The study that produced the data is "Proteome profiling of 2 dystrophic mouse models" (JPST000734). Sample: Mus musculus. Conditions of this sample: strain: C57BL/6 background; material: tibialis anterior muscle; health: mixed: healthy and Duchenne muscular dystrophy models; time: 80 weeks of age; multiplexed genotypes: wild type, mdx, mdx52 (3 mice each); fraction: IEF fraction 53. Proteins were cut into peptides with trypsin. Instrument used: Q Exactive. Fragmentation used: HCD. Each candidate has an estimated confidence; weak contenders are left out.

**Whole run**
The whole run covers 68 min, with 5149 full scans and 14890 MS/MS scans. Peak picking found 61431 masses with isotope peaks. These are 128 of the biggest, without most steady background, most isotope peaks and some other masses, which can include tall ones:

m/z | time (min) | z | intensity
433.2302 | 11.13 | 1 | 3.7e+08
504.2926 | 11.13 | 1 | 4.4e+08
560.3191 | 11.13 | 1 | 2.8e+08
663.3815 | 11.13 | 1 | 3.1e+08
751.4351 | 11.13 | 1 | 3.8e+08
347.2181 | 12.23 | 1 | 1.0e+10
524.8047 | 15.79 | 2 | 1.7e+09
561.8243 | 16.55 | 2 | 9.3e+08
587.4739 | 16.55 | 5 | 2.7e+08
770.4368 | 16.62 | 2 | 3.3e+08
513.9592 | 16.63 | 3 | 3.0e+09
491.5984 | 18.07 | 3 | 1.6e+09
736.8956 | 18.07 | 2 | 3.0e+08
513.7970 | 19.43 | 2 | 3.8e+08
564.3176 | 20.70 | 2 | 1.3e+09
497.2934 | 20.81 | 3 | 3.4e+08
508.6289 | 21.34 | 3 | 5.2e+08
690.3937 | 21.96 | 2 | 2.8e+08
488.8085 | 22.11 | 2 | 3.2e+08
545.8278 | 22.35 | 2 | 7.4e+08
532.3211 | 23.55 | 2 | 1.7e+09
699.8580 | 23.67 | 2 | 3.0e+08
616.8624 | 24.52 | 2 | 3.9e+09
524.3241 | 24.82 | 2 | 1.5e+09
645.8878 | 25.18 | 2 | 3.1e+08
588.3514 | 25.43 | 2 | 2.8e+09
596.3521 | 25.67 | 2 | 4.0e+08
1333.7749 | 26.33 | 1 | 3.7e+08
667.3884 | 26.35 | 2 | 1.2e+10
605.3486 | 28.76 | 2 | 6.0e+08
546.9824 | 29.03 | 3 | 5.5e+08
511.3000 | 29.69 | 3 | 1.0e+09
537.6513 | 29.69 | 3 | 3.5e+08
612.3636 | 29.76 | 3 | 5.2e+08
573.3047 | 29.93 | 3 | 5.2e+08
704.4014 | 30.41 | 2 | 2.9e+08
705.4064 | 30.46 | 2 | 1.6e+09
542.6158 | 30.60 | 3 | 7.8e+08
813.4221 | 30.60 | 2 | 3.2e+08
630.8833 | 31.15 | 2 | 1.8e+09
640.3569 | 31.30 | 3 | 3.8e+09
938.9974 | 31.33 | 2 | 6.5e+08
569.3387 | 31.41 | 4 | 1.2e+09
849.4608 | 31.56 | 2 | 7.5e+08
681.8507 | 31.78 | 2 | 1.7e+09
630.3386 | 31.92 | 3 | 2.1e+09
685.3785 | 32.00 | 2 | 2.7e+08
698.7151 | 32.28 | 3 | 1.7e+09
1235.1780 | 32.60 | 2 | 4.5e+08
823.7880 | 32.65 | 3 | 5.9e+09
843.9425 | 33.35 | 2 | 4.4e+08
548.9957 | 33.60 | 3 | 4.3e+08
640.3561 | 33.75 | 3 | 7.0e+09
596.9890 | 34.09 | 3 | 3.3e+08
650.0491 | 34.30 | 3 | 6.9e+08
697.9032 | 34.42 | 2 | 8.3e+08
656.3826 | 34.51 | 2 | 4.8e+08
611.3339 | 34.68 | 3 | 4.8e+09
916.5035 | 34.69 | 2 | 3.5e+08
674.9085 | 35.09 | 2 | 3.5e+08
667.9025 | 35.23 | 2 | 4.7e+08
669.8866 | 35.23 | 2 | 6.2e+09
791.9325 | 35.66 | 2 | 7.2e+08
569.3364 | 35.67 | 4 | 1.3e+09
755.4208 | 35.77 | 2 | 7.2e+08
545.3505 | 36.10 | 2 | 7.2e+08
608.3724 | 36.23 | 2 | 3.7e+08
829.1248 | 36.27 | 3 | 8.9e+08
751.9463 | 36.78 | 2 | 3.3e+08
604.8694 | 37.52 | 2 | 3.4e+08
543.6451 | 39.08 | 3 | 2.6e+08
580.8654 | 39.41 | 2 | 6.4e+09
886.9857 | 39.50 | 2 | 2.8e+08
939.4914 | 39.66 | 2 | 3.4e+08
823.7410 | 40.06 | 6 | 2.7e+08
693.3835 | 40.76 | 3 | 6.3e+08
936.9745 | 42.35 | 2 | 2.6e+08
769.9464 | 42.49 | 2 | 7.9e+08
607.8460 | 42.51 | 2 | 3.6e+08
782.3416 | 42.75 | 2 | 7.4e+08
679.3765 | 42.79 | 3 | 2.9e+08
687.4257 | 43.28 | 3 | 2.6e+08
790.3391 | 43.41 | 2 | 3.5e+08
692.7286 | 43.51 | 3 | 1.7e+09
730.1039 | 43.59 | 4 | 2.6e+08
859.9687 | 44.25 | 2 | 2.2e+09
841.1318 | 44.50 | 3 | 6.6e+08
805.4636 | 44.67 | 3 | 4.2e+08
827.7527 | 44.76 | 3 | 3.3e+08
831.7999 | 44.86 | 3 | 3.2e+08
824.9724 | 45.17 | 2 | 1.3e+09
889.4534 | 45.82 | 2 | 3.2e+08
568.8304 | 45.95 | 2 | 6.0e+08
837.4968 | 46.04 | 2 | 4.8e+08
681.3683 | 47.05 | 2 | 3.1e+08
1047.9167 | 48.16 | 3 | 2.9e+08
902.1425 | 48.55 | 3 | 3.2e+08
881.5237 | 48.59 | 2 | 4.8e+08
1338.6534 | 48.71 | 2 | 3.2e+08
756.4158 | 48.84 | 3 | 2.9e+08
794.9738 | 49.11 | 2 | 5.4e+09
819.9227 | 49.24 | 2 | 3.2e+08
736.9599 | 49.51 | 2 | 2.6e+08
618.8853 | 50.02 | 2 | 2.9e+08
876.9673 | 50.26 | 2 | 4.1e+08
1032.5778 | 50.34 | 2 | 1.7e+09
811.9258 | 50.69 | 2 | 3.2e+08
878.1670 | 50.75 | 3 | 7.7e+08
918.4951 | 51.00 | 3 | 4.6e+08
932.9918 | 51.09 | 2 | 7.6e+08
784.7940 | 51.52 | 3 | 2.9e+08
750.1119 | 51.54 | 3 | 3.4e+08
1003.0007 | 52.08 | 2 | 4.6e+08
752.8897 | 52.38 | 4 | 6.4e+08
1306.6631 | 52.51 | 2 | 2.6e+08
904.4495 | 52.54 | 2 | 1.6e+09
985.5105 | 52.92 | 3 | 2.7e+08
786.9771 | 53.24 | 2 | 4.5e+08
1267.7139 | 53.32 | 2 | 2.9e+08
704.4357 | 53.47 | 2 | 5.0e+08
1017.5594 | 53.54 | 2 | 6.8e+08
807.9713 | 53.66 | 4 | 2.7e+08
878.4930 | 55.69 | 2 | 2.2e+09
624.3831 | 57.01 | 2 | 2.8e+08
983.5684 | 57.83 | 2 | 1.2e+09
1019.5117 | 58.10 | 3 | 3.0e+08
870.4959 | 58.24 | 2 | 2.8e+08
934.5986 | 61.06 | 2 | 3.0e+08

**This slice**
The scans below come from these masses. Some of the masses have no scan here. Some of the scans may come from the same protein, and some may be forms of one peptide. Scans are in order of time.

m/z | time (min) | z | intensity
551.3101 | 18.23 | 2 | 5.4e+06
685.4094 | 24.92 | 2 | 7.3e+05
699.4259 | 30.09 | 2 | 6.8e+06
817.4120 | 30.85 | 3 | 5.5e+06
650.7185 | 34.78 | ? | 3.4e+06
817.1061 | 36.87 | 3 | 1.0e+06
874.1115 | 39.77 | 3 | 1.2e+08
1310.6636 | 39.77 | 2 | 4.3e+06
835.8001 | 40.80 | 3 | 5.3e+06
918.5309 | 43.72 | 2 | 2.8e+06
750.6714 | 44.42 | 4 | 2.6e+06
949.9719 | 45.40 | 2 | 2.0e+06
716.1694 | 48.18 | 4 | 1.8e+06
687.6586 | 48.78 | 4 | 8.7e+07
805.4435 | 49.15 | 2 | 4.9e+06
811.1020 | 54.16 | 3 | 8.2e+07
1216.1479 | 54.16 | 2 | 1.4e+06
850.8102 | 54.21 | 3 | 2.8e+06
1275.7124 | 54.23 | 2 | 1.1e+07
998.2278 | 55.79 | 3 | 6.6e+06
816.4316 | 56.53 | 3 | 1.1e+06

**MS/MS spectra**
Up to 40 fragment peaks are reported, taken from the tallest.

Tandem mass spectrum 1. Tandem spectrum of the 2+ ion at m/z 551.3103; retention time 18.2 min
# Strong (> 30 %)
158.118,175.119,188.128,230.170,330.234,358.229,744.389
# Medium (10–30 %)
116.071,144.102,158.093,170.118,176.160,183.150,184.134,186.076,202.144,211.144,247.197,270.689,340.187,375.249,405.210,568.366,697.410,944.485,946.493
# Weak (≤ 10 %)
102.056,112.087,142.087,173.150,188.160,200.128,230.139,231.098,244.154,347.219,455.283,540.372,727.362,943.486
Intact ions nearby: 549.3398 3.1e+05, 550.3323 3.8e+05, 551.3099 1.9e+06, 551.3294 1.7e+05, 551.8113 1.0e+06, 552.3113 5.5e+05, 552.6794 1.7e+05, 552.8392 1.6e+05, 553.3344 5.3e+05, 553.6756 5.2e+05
Peak assignments: 175.119 (y1) | 405.210 (y3) | 744.389 (y6) | 358.229 (b1) | 455.283 (b2) | 568.366 (b3) | 697.410 (b4) | 158.093 (y1-NH3) | 727.362 (y6-NH3) | 330.234 (a1) | 540.372 (a3) | 340.187 (int PIE) | 102.056 (Imm-E) | 112.087 (Imm-R-NH3) | 230.170 (whole tag)
Matches:
1. (+229.16)-QPIETER	98%
Protein: Titin (Ttn, A2ASS6)

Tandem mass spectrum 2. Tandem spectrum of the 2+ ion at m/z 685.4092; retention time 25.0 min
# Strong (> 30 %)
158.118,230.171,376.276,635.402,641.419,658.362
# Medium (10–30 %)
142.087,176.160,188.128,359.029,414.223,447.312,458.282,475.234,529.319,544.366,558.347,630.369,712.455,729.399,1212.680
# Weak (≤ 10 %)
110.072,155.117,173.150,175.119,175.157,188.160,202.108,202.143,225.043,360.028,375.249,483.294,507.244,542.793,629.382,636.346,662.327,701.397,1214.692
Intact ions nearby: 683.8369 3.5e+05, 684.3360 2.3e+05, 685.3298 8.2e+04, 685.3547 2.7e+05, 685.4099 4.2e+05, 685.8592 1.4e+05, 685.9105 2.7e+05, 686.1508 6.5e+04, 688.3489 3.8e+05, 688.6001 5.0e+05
Peak assignments: 376.276 (y1) | 447.312 (y2) | 544.366 (y3) | 641.419 (y4) | 712.455 (y5) | 458.282 (b1) | 529.319 (b2) | 658.362 (b3) | 729.399 (b4) | 630.369 (a3) | 230.171 (whole tag)
Matches:
1. (+229.16)-K(+100.02)AEAPPAK(+229.16)	90%
Protein: Titin (Ttn, A2ASS6)

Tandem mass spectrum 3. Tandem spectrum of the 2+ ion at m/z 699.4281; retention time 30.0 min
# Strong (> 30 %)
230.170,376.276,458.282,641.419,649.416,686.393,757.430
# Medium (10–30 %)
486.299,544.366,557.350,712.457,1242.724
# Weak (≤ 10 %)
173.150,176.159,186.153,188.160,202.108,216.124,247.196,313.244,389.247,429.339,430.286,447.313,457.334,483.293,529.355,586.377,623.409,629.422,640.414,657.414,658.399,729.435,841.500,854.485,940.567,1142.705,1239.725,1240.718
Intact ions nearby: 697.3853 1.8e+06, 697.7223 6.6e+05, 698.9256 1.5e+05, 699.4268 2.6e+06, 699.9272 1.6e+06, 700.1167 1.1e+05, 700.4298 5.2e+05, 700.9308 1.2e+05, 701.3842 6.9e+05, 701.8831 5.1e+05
Peak assignments: 376.276 (y1) | 447.313 (y2) | 544.366 (y3) | 641.419 (y4) | 712.457 (y5) | 841.500 (y6) | 940.567 (y7) | 458.282 (b1) | 557.350 (b2) | 686.393 (b3) | 757.430 (b4) | 854.485 (b5) | 623.409 (y4-H2O) | 430.286 (a1) | 529.355 (a2) | 658.399 (a3) | 729.435 (a4) | 230.170 (whole tag)
Matches:
1. (+229.16)-K(+100.02)VEAPPAK(+229.16)	90%
Protein: Titin (Ttn, A2ASS6)

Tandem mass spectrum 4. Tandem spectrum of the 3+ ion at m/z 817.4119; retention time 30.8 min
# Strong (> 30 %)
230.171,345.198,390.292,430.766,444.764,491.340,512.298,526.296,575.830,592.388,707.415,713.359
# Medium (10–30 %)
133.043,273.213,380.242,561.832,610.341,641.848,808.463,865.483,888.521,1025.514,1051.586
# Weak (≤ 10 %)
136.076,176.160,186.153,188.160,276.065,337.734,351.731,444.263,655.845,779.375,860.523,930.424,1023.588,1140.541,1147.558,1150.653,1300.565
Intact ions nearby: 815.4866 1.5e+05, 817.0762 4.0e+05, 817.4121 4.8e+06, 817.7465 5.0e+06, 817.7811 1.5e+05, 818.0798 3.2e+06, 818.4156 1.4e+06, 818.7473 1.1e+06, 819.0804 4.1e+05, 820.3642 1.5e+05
Peak assignments: -
Matches: no confident match

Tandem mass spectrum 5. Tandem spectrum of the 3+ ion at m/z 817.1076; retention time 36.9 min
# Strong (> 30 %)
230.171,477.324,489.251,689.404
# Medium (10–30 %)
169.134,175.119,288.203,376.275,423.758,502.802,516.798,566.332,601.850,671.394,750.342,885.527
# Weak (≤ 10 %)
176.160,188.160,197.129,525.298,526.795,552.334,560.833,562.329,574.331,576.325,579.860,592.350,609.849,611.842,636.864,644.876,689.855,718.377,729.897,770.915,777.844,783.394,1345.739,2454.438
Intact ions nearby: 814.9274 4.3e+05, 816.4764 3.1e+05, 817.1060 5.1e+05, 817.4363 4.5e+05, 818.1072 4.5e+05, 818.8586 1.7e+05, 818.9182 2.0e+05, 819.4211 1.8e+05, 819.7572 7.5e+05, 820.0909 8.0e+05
Peak assignments: -
Matches: unknown

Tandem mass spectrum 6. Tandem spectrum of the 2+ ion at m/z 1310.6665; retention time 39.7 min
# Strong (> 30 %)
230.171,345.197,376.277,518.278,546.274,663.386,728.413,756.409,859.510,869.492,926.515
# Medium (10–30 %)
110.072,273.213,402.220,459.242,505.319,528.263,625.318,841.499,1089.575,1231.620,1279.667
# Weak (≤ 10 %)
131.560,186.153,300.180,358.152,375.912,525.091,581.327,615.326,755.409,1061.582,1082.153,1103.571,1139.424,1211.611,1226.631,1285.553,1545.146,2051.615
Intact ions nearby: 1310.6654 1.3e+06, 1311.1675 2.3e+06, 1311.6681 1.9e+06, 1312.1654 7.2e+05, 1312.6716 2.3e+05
Peak assignments: 376.277 (y1) | 505.319 (y2) | 663.386 (y4) | 859.510 (y6) | 345.197 (b1) | 402.220 (b2) | 459.242 (b3) | 546.274 (b4) | 756.409 (b6) | 869.492 (b7) | 926.515 (b8) | 1089.575 (b9) | 1226.631 (b10) | 841.499 (y6-H2O) | 1231.620 (y9-CH4SO) | 528.263 (b4-H2O) | 625.318 (b5-H2O) | 518.278 (a4) | 728.413 (a6) | 1061.582 (a9) | 358.152 (int GYH) | 110.072 (Imm-H) | 230.171 (whole tag)
Matches:
1. (+229.16)-N(+0.98)GGSPIIGYHVEM(+15.99)C(+57.02)PVGTEK(+229.16)	98%
Protein: Titin (Ttn, A2ASS6)

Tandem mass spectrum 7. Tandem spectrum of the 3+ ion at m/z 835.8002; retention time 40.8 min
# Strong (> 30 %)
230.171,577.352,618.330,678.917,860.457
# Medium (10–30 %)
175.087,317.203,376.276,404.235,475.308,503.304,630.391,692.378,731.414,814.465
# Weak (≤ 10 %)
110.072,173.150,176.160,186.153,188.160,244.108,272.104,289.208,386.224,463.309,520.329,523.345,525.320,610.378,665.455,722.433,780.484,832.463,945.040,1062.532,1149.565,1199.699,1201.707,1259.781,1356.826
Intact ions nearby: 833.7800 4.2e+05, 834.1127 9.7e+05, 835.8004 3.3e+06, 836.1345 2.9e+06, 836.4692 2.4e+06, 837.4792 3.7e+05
Peak assignments: 376.276 (y1) | 463.309 (y2) | 520.329 (y3) | 577.352 (y4) | 692.378 (y5) | 525.320 (y6^2) | 1259.781 (y8) | 630.391 (y8^2) | 1356.826 (y9) | 678.917 (y9^2) | 722.433 (y10^2) | 317.203 (b1) | 404.235 (b2) | 503.304 (b3) | 618.330 (b4) | 731.414 (b5) | 860.457 (b6) | 1062.532 (b7) | 1149.565 (b8) | 814.465 (y11-H2O^2) | 386.224 (b2-H2O) | 289.208 (a1) | 475.308 (a3) | 832.463 (a6) | 665.455 (int PPLK(+229.16)) | 780.484 (int PPLK(+229.16)D) | 230.171 (whole tag)
Matches:
1. (+229.16)-SSVDLEW(+15.99)SPPLK(+229.16)DGGSK(+229.16)	90%
Protein: Titin (Ttn, A2ASS6)

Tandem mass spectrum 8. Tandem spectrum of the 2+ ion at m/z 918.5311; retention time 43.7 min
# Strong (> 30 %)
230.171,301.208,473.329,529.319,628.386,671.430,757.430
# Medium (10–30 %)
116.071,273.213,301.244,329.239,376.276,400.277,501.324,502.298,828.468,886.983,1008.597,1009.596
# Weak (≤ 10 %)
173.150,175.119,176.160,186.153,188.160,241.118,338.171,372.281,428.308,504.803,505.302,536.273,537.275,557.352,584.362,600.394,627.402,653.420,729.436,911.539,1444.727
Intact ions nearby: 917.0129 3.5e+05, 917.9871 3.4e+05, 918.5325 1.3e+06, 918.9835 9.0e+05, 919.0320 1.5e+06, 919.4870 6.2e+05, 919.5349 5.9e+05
Peak assignments: 376.276 (y1) | 473.329 (y2) | 671.430 (y4) | 911.539 (y6) | 1008.597 (y7) | 504.803 (y7^2) | 301.208 (b1) | 400.277 (b2) | 529.319 (b3) | 628.386 (b4) | 757.430 (b5) | 828.468 (b6) | 557.352 (y3-NH3) | 653.420 (y4-H2O) | 273.213 (a1) | 372.281 (a2) | 501.324 (a3) | 600.394 (a4) | 729.436 (a5) | 241.118 (int PE(+14.02)) | 338.171 (int PPE(+14.02)) | 536.273 (int PPE(+14.02)PT) | 230.171 (whole tag) | 1009.596 (y7 13C)
Matches:
1. (+229.16)-AVEVEAPPE(+14.02)PTPK(+229.16)	90%
Protein: Titin (Ttn, A2ASS6)

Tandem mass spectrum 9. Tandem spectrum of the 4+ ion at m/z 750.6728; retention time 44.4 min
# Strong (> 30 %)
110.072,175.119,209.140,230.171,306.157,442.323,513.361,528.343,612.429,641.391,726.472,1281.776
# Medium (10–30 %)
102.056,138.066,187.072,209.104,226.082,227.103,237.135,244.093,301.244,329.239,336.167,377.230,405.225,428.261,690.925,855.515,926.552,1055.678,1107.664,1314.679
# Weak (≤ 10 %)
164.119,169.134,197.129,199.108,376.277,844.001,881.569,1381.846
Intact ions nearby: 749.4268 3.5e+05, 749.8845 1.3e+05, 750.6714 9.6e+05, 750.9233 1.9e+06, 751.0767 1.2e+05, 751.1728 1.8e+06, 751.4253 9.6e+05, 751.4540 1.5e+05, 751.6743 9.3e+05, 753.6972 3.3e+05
Peak assignments: 175.119 (y1) | 1055.678 (y7) | 528.343 (y7^2) | 1281.776 (y9) | 641.391 (y9^2) | 690.925 (y10^2) | 329.239 (b1) | 442.323 (b2) | 513.361 (b3) | 612.429 (b4) | 726.472 (b5) | 855.515 (b6) | 926.552 (b7) | 1314.679 (b11) | 301.244 (a1) | 169.134 (int VP-CO) | 187.072 (int GE) | 197.129 (int VP) | 199.108 (int PE-CO) | 209.104 (int AH) | 209.140 (int HV-CO) | 226.082 (int NE-H2O) | 227.103 (int PE) | 237.135 (int HV) | 244.093 (int NE) | 306.157 (int PAH) | 405.225 (int PAHV) | 881.569 (int PVLVK(+229.16)D) | 102.056 (Imm-E) | 110.072 (Imm-H) | 230.171 (whole tag)
Matches:
1. (+229.16)-VLAVNEAGESDPAHVPEPVLVK(+229.16)DR	99%
Protein: Titin (Ttn, A2ASS6)

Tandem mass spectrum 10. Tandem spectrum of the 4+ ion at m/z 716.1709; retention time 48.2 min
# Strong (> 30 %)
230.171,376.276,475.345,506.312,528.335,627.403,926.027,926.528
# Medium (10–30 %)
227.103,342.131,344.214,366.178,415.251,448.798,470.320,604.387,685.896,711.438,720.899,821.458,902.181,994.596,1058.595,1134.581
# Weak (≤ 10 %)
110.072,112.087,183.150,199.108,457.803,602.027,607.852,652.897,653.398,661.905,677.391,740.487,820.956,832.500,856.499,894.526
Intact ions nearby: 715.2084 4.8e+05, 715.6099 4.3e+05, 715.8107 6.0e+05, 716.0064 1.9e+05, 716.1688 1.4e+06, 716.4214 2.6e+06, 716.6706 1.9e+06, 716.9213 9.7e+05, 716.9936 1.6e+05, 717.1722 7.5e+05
Peak assignments: 376.276 (y1) | 475.345 (y2) | 604.387 (y3) | 832.500 (y5) | 1058.595 (y7) | 607.852 (y8^2) | 720.899 (y10^2) | 820.956 (y12^2) | 926.027 (y14^2) | 344.214 (b1) | 415.251 (b2) | 528.335 (b3) | 627.403 (b4) | 740.487 (b5) | 448.798 (b6^2) | 506.312 (b7^2) | 661.905 (b10^2) | 711.438 (b11^2) | 602.027 (b14^3) | 677.391 (b16^3) | 994.596 (b7-NH3) | 652.897 (b10-H2O^2) | 199.108 (int PE-CO) | 227.103 (int PE) | 342.131 (int PED) | 112.087 (Imm-R-NH3) | 230.171 (whole tag) | 653.398 (b10-H2O^2 13C) | 821.458 (y12^2 13C) | 926.528 (y14^2 13C)
Matches:
1. (+229.16)-NALVIRDPITVPERPEDLEVK(+229.16)	99%
Protein: Titin (Ttn, A2ASS6)

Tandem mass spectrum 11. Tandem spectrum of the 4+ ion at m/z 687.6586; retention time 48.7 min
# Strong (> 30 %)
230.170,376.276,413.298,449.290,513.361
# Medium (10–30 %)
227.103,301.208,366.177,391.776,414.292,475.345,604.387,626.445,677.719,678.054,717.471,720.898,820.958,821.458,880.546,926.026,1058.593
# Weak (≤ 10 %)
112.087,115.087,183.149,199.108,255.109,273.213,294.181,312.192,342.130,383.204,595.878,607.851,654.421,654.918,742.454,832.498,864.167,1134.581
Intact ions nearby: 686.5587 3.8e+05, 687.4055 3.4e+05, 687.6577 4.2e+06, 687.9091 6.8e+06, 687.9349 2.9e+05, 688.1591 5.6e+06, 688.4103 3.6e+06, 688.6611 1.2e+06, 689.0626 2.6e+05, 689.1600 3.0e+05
Against scan 10, the neutral mass is about 114.05 Da lighter. Recurring here: scan 10's y2, y3, y5, y7, y8^2, y10^2, y12^2 and y14^2. Moved by the same mass, divided by the ion's charge: that scan's b2 to 301.208 (b1 here), b3 to 414.292 (b2 here), b4 to 513.361 (b3 here), b5 to 626.445 (b4 here), b6^2 to 391.776 (b5^2 here).
Peak assignments: 376.276 (y1) | 475.345 (y2) | 604.387 (y3) | 717.471 (y4) | 832.498 (y5) | 1058.593 (y7) | 607.851 (y8^2) | 720.898 (y10^2) | 820.958 (y12^2) | 926.026 (y14^2) | 301.208 (b1) | 414.292 (b2) | 513.361 (b3) | 626.445 (b4) | 391.776 (b5^2) | 449.290 (b6^2) | 654.421 (b10^2) | 677.719 (b16^3) | 294.181 (y3-NH3^2) | 880.546 (b6-NH3) | 595.878 (b9-H2O^2) | 273.213 (a1) | 199.108 (int PE-CO) | 227.103 (int PE) | 312.192 (int PIT) | 342.130 (int PED) | 383.204 (int PER) | 112.087 (Imm-R-NH3) | 230.170 (whole tag) | 654.918 (b10^2 13C) | 678.054 (b16^3 13C) | 821.458 (y12^2 13C)
Matches:
1. (+229.16)-ALVIRDPITVPERPEDLEVK(+229.16)	99%
Protein: Titin (Ttn, A2ASS6)

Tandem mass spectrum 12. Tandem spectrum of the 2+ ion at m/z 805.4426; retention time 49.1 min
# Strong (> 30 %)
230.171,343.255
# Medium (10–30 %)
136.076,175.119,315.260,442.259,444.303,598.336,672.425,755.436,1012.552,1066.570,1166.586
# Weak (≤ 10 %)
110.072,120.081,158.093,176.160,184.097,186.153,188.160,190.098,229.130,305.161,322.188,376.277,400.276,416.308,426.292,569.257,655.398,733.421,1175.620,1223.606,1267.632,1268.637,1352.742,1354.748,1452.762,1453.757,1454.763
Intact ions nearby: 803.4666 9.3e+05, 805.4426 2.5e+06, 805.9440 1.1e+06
Peak assignments: 175.119 (y1) | 322.188 (y2) | 598.336 (y4) | 1166.586 (y8) | 1267.632 (y9) | 343.255 (b1) | 444.303 (b2) | 655.398 (b4) | 442.259 (b5^2) | 1012.552 (b6) | 1175.620 (b7) | 158.093 (y1-NH3) | 305.161 (y2-NH3) | 426.292 (b2-H2O) | 315.260 (a1) | 416.308 (a2) | 569.257 (int PNK(+100.02)E) | 120.081 (Imm-F) | 136.076 (Imm-Y) | 230.171 (whole tag) | 1268.637 (y9 13C)
Matches:
1. (+229.16)-LTPNK(+100.02)EYIFR	90%
Protein: Titin (Ttn, A2ASS6)

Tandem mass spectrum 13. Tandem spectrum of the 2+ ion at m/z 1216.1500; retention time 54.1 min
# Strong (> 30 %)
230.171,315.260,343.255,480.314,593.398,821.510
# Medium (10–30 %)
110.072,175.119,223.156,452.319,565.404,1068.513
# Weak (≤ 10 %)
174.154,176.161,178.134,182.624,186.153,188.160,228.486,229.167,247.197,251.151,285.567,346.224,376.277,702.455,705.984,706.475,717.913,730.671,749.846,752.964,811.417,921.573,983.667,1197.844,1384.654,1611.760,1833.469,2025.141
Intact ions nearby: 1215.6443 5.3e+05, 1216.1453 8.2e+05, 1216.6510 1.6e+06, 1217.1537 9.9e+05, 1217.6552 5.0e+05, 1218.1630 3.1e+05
Peak assignments: 175.119 (y1) | 811.417 (y6) | 1068.513 (y9) | 343.255 (b1) | 480.314 (b2) | 593.398 (b3) | 821.510 (b5) | 717.913 (b11^2) | 315.260 (a1) | 452.319 (a2) | 565.404 (a3) | 223.156 (int HI-CO) | 251.151 (int HI) | 110.072 (Imm-H) | 230.171 (whole tag)
Matches:
1. (+229.16)-LHIIDVQLSDAGEYTC(+57.02)VLR	99%
Protein: Titin (Ttn, A2ASS6)

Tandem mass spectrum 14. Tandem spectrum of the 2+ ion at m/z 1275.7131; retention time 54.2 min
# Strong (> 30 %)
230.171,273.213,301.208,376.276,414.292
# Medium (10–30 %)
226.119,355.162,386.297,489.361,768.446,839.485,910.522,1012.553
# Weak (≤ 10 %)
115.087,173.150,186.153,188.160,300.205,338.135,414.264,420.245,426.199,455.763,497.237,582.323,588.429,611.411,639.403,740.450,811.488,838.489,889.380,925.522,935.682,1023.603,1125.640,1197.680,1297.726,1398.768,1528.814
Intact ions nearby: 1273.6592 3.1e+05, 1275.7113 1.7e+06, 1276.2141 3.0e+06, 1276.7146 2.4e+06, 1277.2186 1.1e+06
Peak assignments: 376.276 (y1) | 489.361 (y2) | 588.429 (y3) | 838.489 (y5) | 925.522 (y6) | 1012.553 (y7) | 1125.640 (y8) | 1297.726 (y10) | 1398.768 (y11) | 301.208 (b1) | 414.292 (b2) | 639.403 (b4) | 768.446 (b5) | 839.485 (b6) | 910.522 (b7) | 1023.603 (b8) | 273.213 (a1) | 386.297 (a2) | 611.411 (a4) | 740.450 (a5) | 811.488 (a6) | 226.119 (int PQ) | 355.162 (int PQE) | 426.199 (int PQEA) | 497.237 (int PQEAA) | 230.171 (whole tag)
Matches:
1. (+229.16)-ALPQEAAIETTAISSSM(+31.99)VIK(+229.16)	90%
Protein: Titin (Ttn, A2ASS6)

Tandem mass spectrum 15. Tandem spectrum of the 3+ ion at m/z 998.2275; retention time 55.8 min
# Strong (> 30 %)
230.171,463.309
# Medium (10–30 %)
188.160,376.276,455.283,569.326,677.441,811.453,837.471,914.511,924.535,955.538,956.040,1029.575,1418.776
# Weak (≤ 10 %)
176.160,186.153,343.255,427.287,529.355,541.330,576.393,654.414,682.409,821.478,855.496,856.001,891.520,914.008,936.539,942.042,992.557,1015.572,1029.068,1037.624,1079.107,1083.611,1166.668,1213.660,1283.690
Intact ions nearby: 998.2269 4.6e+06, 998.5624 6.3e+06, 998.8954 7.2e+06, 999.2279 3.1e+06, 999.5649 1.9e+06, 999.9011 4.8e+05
Peak assignments: 376.276 (y1) | 463.309 (y2) | 576.393 (y3) | 677.441 (y4) | 837.471 (y5) | 936.539 (y6) | 1083.611 (y7) | 1283.690 (y9) | 914.008 (y12^2) | 455.283 (b2) | 569.326 (b3) | 682.409 (b4) | 811.453 (b5) | 924.535 (b6) | 1037.624 (b7) | 1166.668 (b8) | 855.496 (b11^2) | 955.538 (b13^2) | 1029.068 (b14^2) | 427.287 (a2) | 541.330 (a3) | 654.414 (a4) | 992.557 (p-NH3^3) | 230.171 (whole tag) | 856.001 (b11^2 13C) | 956.040 (b13^2 13C)
Matches:
1. (+229.16)-PQNLEILEGEK(+229.16)AEFVC(+57.02)TISK(+229.16)	99%
Protein: Titin (Ttn, A2ASS6)

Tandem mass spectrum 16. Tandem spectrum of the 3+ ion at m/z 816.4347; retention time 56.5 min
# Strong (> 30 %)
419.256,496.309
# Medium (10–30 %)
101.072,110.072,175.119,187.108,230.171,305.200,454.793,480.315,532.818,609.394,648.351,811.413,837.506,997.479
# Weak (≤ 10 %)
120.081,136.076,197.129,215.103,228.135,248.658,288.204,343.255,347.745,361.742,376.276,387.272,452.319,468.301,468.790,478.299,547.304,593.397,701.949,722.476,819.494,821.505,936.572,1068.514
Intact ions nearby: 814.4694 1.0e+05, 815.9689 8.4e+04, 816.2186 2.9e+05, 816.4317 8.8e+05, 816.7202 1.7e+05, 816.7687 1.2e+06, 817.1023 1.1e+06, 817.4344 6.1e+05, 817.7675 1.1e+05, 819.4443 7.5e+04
Compared with scan 13, this peptide measures about 16.00 Da heavier. The peaks in common include scan 13's b1, y1, y6 and y9. Moved by the same mass: that scan's b2 to 496.309, b3 to 609.394, b5 to 837.506.
Peak assignments: 175.119 (y1) | 288.204 (y2) | 387.272 (y3) | 547.304 (y4) | 648.351 (y5) | 811.413 (y6) | 997.479 (y8) | 1068.514 (y9) | 343.255 (b1) | 496.309 (b2) | 248.658 (b2^2) | 609.394 (b3) | 305.200 (b3^2) | 722.476 (b4) | 361.742 (b4^2) | 837.506 (b5) | 419.256 (b5^2) | 936.572 (b6) | 468.790 (b6^2) | 532.818 (b7^2) | 478.299 (b2-H2O) | 819.494 (b5-H2O) | 187.108 (int DV-CO) | 215.103 (int DV) | 228.135 (int VQ) | 101.072 (Imm-Q) | 110.072 (Imm-H) | 136.076 (Imm-Y) | 230.171 (whole tag)
Matches:
1. (+229.16)-LH(+15.99)IIDVQLSDAGEYTC(+57.02)VLR	90%
Protein: Titin (Ttn, A2ASS6)

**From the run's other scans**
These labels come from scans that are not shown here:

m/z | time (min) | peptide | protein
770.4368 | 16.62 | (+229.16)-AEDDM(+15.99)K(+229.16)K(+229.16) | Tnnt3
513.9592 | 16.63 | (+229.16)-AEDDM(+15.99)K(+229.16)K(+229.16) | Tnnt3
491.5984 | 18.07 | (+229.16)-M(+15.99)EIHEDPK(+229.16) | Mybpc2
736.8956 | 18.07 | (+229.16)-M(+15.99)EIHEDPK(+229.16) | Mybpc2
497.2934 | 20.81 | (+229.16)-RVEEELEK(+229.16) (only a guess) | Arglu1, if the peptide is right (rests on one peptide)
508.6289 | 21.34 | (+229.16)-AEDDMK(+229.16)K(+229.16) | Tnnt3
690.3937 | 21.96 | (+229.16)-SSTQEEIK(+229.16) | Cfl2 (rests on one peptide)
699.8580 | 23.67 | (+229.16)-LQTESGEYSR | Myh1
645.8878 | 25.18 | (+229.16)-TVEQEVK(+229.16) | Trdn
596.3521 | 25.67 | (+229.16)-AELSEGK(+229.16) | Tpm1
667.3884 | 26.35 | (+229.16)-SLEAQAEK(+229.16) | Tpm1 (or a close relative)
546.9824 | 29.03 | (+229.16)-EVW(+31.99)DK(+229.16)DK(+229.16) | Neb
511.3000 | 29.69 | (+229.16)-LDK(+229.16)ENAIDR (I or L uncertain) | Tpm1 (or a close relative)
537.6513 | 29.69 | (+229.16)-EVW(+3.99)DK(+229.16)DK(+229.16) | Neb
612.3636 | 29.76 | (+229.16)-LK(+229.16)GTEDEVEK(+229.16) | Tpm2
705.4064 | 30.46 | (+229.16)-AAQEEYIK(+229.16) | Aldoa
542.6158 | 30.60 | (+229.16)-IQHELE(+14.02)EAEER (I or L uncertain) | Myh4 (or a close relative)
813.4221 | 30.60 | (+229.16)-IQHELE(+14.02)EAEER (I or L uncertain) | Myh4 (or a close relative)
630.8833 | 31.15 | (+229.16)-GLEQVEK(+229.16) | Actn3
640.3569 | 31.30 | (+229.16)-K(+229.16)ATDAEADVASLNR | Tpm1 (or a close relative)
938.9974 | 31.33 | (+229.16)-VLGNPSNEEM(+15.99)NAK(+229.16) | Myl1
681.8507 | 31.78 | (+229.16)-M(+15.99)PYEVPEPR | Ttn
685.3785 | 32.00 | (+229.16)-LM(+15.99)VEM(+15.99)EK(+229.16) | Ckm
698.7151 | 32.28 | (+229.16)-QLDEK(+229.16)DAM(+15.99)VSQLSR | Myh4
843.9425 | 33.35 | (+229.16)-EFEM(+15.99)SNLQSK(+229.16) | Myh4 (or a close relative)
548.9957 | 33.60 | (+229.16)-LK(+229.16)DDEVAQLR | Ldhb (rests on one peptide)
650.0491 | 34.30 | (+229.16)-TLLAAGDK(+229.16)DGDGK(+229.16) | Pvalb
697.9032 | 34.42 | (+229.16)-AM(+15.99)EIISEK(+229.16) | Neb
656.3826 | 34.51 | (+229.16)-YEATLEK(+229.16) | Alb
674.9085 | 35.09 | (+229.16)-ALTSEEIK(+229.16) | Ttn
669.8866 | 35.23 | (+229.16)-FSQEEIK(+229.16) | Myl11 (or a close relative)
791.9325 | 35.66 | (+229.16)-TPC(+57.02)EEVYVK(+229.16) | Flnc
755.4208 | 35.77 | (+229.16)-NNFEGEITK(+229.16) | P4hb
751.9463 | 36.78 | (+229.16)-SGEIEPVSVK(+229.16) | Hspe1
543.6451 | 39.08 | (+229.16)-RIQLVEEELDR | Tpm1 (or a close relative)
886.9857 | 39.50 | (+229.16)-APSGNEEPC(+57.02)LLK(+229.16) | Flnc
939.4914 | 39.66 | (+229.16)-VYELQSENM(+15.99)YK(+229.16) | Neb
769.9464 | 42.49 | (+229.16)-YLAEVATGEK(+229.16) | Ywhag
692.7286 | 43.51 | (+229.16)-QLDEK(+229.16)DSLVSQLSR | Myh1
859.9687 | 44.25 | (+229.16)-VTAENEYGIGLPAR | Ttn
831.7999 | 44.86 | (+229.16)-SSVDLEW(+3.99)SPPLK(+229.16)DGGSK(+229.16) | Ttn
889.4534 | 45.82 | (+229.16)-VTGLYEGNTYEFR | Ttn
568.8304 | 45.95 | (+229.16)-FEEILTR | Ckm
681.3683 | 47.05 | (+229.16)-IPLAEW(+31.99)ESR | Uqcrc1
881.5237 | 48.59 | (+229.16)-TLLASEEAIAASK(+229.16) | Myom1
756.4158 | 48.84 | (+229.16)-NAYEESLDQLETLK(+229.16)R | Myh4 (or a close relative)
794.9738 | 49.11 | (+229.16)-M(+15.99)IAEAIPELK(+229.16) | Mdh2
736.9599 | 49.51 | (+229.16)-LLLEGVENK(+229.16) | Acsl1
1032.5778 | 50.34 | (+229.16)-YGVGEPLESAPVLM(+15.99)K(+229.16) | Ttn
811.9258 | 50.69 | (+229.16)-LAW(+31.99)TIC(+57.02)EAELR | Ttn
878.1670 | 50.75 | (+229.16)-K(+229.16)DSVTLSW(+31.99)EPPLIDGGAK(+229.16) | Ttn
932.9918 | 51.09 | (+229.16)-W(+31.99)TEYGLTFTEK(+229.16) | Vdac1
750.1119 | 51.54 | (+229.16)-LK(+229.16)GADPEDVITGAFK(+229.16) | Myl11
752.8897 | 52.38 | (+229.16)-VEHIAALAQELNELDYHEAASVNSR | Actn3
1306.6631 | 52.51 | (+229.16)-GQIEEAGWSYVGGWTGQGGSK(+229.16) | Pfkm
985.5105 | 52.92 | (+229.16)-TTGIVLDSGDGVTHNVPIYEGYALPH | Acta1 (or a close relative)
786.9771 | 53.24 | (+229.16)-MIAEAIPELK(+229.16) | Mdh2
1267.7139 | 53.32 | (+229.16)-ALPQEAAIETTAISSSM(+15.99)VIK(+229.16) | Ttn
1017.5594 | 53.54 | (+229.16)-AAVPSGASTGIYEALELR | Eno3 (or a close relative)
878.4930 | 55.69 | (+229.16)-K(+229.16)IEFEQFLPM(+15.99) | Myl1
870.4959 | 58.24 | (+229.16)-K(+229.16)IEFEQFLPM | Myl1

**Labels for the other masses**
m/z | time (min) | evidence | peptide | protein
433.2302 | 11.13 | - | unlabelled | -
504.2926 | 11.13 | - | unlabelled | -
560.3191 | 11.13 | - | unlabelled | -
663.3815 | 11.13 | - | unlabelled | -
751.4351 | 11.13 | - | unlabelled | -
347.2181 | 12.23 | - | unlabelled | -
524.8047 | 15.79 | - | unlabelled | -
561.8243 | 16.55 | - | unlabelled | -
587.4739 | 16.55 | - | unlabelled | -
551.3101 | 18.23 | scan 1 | (+229.16)-QPIETER | Ttn
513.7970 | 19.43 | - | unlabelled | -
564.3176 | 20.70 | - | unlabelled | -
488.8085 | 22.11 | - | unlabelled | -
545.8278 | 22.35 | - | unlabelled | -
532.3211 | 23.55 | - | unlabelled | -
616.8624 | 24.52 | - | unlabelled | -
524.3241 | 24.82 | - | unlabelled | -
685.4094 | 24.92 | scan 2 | (+229.16)-K(+100.02)AEAPPAK(+229.16) | Ttn
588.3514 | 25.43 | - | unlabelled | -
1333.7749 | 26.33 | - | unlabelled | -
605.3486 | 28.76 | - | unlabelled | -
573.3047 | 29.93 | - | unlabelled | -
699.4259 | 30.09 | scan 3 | (+229.16)-K(+100.02)VEAPPAK(+229.16) | Ttn
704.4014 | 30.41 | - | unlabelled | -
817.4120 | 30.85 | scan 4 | unlabelled | -
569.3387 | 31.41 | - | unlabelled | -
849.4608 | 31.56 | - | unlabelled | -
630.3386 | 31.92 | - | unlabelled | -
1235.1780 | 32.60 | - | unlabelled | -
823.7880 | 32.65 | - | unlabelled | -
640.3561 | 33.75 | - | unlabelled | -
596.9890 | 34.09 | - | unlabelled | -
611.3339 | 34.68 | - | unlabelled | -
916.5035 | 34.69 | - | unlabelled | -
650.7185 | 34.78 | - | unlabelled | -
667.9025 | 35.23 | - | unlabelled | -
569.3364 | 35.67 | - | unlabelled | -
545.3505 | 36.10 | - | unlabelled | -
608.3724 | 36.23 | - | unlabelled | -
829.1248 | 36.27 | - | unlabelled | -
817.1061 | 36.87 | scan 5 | unlabelled | -
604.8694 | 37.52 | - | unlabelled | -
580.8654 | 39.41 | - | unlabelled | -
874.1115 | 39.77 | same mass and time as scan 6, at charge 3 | (+229.16)-N(+0.98)GGSPIIGYHVEM(+15.99)C(+57.02)PVGTEK(+229.16) | Ttn
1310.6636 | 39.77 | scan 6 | (+229.16)-N(+0.98)GGSPIIGYHVEM(+15.99)C(+57.02)PVGTEK(+229.16) | Ttn
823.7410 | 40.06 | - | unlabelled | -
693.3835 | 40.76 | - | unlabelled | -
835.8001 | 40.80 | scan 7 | (+229.16)-SSVDLEW(+15.99)SPPLK(+229.16)DGGSK(+229.16) | Ttn
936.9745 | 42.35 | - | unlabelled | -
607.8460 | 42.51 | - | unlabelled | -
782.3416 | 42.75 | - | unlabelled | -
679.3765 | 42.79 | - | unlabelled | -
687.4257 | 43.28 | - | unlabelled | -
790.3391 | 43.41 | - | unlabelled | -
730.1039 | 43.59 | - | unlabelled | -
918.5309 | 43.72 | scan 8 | (+229.16)-AVEVEAPPE(+14.02)PTPK(+229.16) | Ttn
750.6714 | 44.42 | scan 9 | (+229.16)-VLAVNEAGESDPAHVPEPVLVK(+229.16)DR | Ttn
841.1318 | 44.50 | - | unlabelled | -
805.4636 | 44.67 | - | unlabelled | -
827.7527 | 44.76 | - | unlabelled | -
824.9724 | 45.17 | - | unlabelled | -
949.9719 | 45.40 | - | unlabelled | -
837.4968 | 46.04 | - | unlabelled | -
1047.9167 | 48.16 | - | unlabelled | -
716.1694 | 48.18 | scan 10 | (+229.16)-NALVIRDPITVPERPEDLEVK(+229.16) | Ttn
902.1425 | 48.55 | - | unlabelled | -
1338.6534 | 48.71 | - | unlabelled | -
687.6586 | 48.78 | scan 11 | (+229.16)-ALVIRDPITVPERPEDLEVK(+229.16) | Ttn
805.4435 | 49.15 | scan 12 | (+229.16)-LTPNK(+100.02)EYIFR | Ttn
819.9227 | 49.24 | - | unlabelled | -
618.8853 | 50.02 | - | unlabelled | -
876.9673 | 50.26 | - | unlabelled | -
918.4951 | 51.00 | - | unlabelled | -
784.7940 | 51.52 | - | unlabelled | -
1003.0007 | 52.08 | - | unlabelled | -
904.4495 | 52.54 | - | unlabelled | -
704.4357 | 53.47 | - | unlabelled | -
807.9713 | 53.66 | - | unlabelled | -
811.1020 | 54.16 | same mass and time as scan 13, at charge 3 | (+229.16)-LHIIDVQLSDAGEYTC(+57.02)VLR | Ttn
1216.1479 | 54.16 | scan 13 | (+229.16)-LHIIDVQLSDAGEYTC(+57.02)VLR | Ttn
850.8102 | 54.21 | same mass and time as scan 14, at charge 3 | (+229.16)-ALPQEAAIETTAISSSM(+31.99)VIK(+229.16) | Ttn
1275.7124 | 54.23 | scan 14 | (+229.16)-ALPQEAAIETTAISSSM(+31.99)VIK(+229.16) | Ttn
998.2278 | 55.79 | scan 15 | (+229.16)-PQNLEILEGEK(+229.16)AEFVC(+57.02)TISK(+229.16) | Ttn
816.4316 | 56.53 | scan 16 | (+229.16)-LH(+15.99)IIDVQLSDAGEYTC(+57.02)VLR | Ttn
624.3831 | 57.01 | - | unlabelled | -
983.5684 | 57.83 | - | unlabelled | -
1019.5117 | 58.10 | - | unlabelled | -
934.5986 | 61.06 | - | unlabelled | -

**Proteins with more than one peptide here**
- Scans 1, 2, 3, 6, 7, 8, 9, 10, 11, 12, 13, 14, 15 and 16: 13 peptides of Titin (Ttn, A2ASS6). These scans cover residues 10956-10963, 11222-11229, 12775-12787, 12964-12982, 14347-14366, 15636-15645, 16100-16119, 17034-17040, 18224-18240, 18353-18372, 18495-18515 and 18978-19001 of its 35213 residues.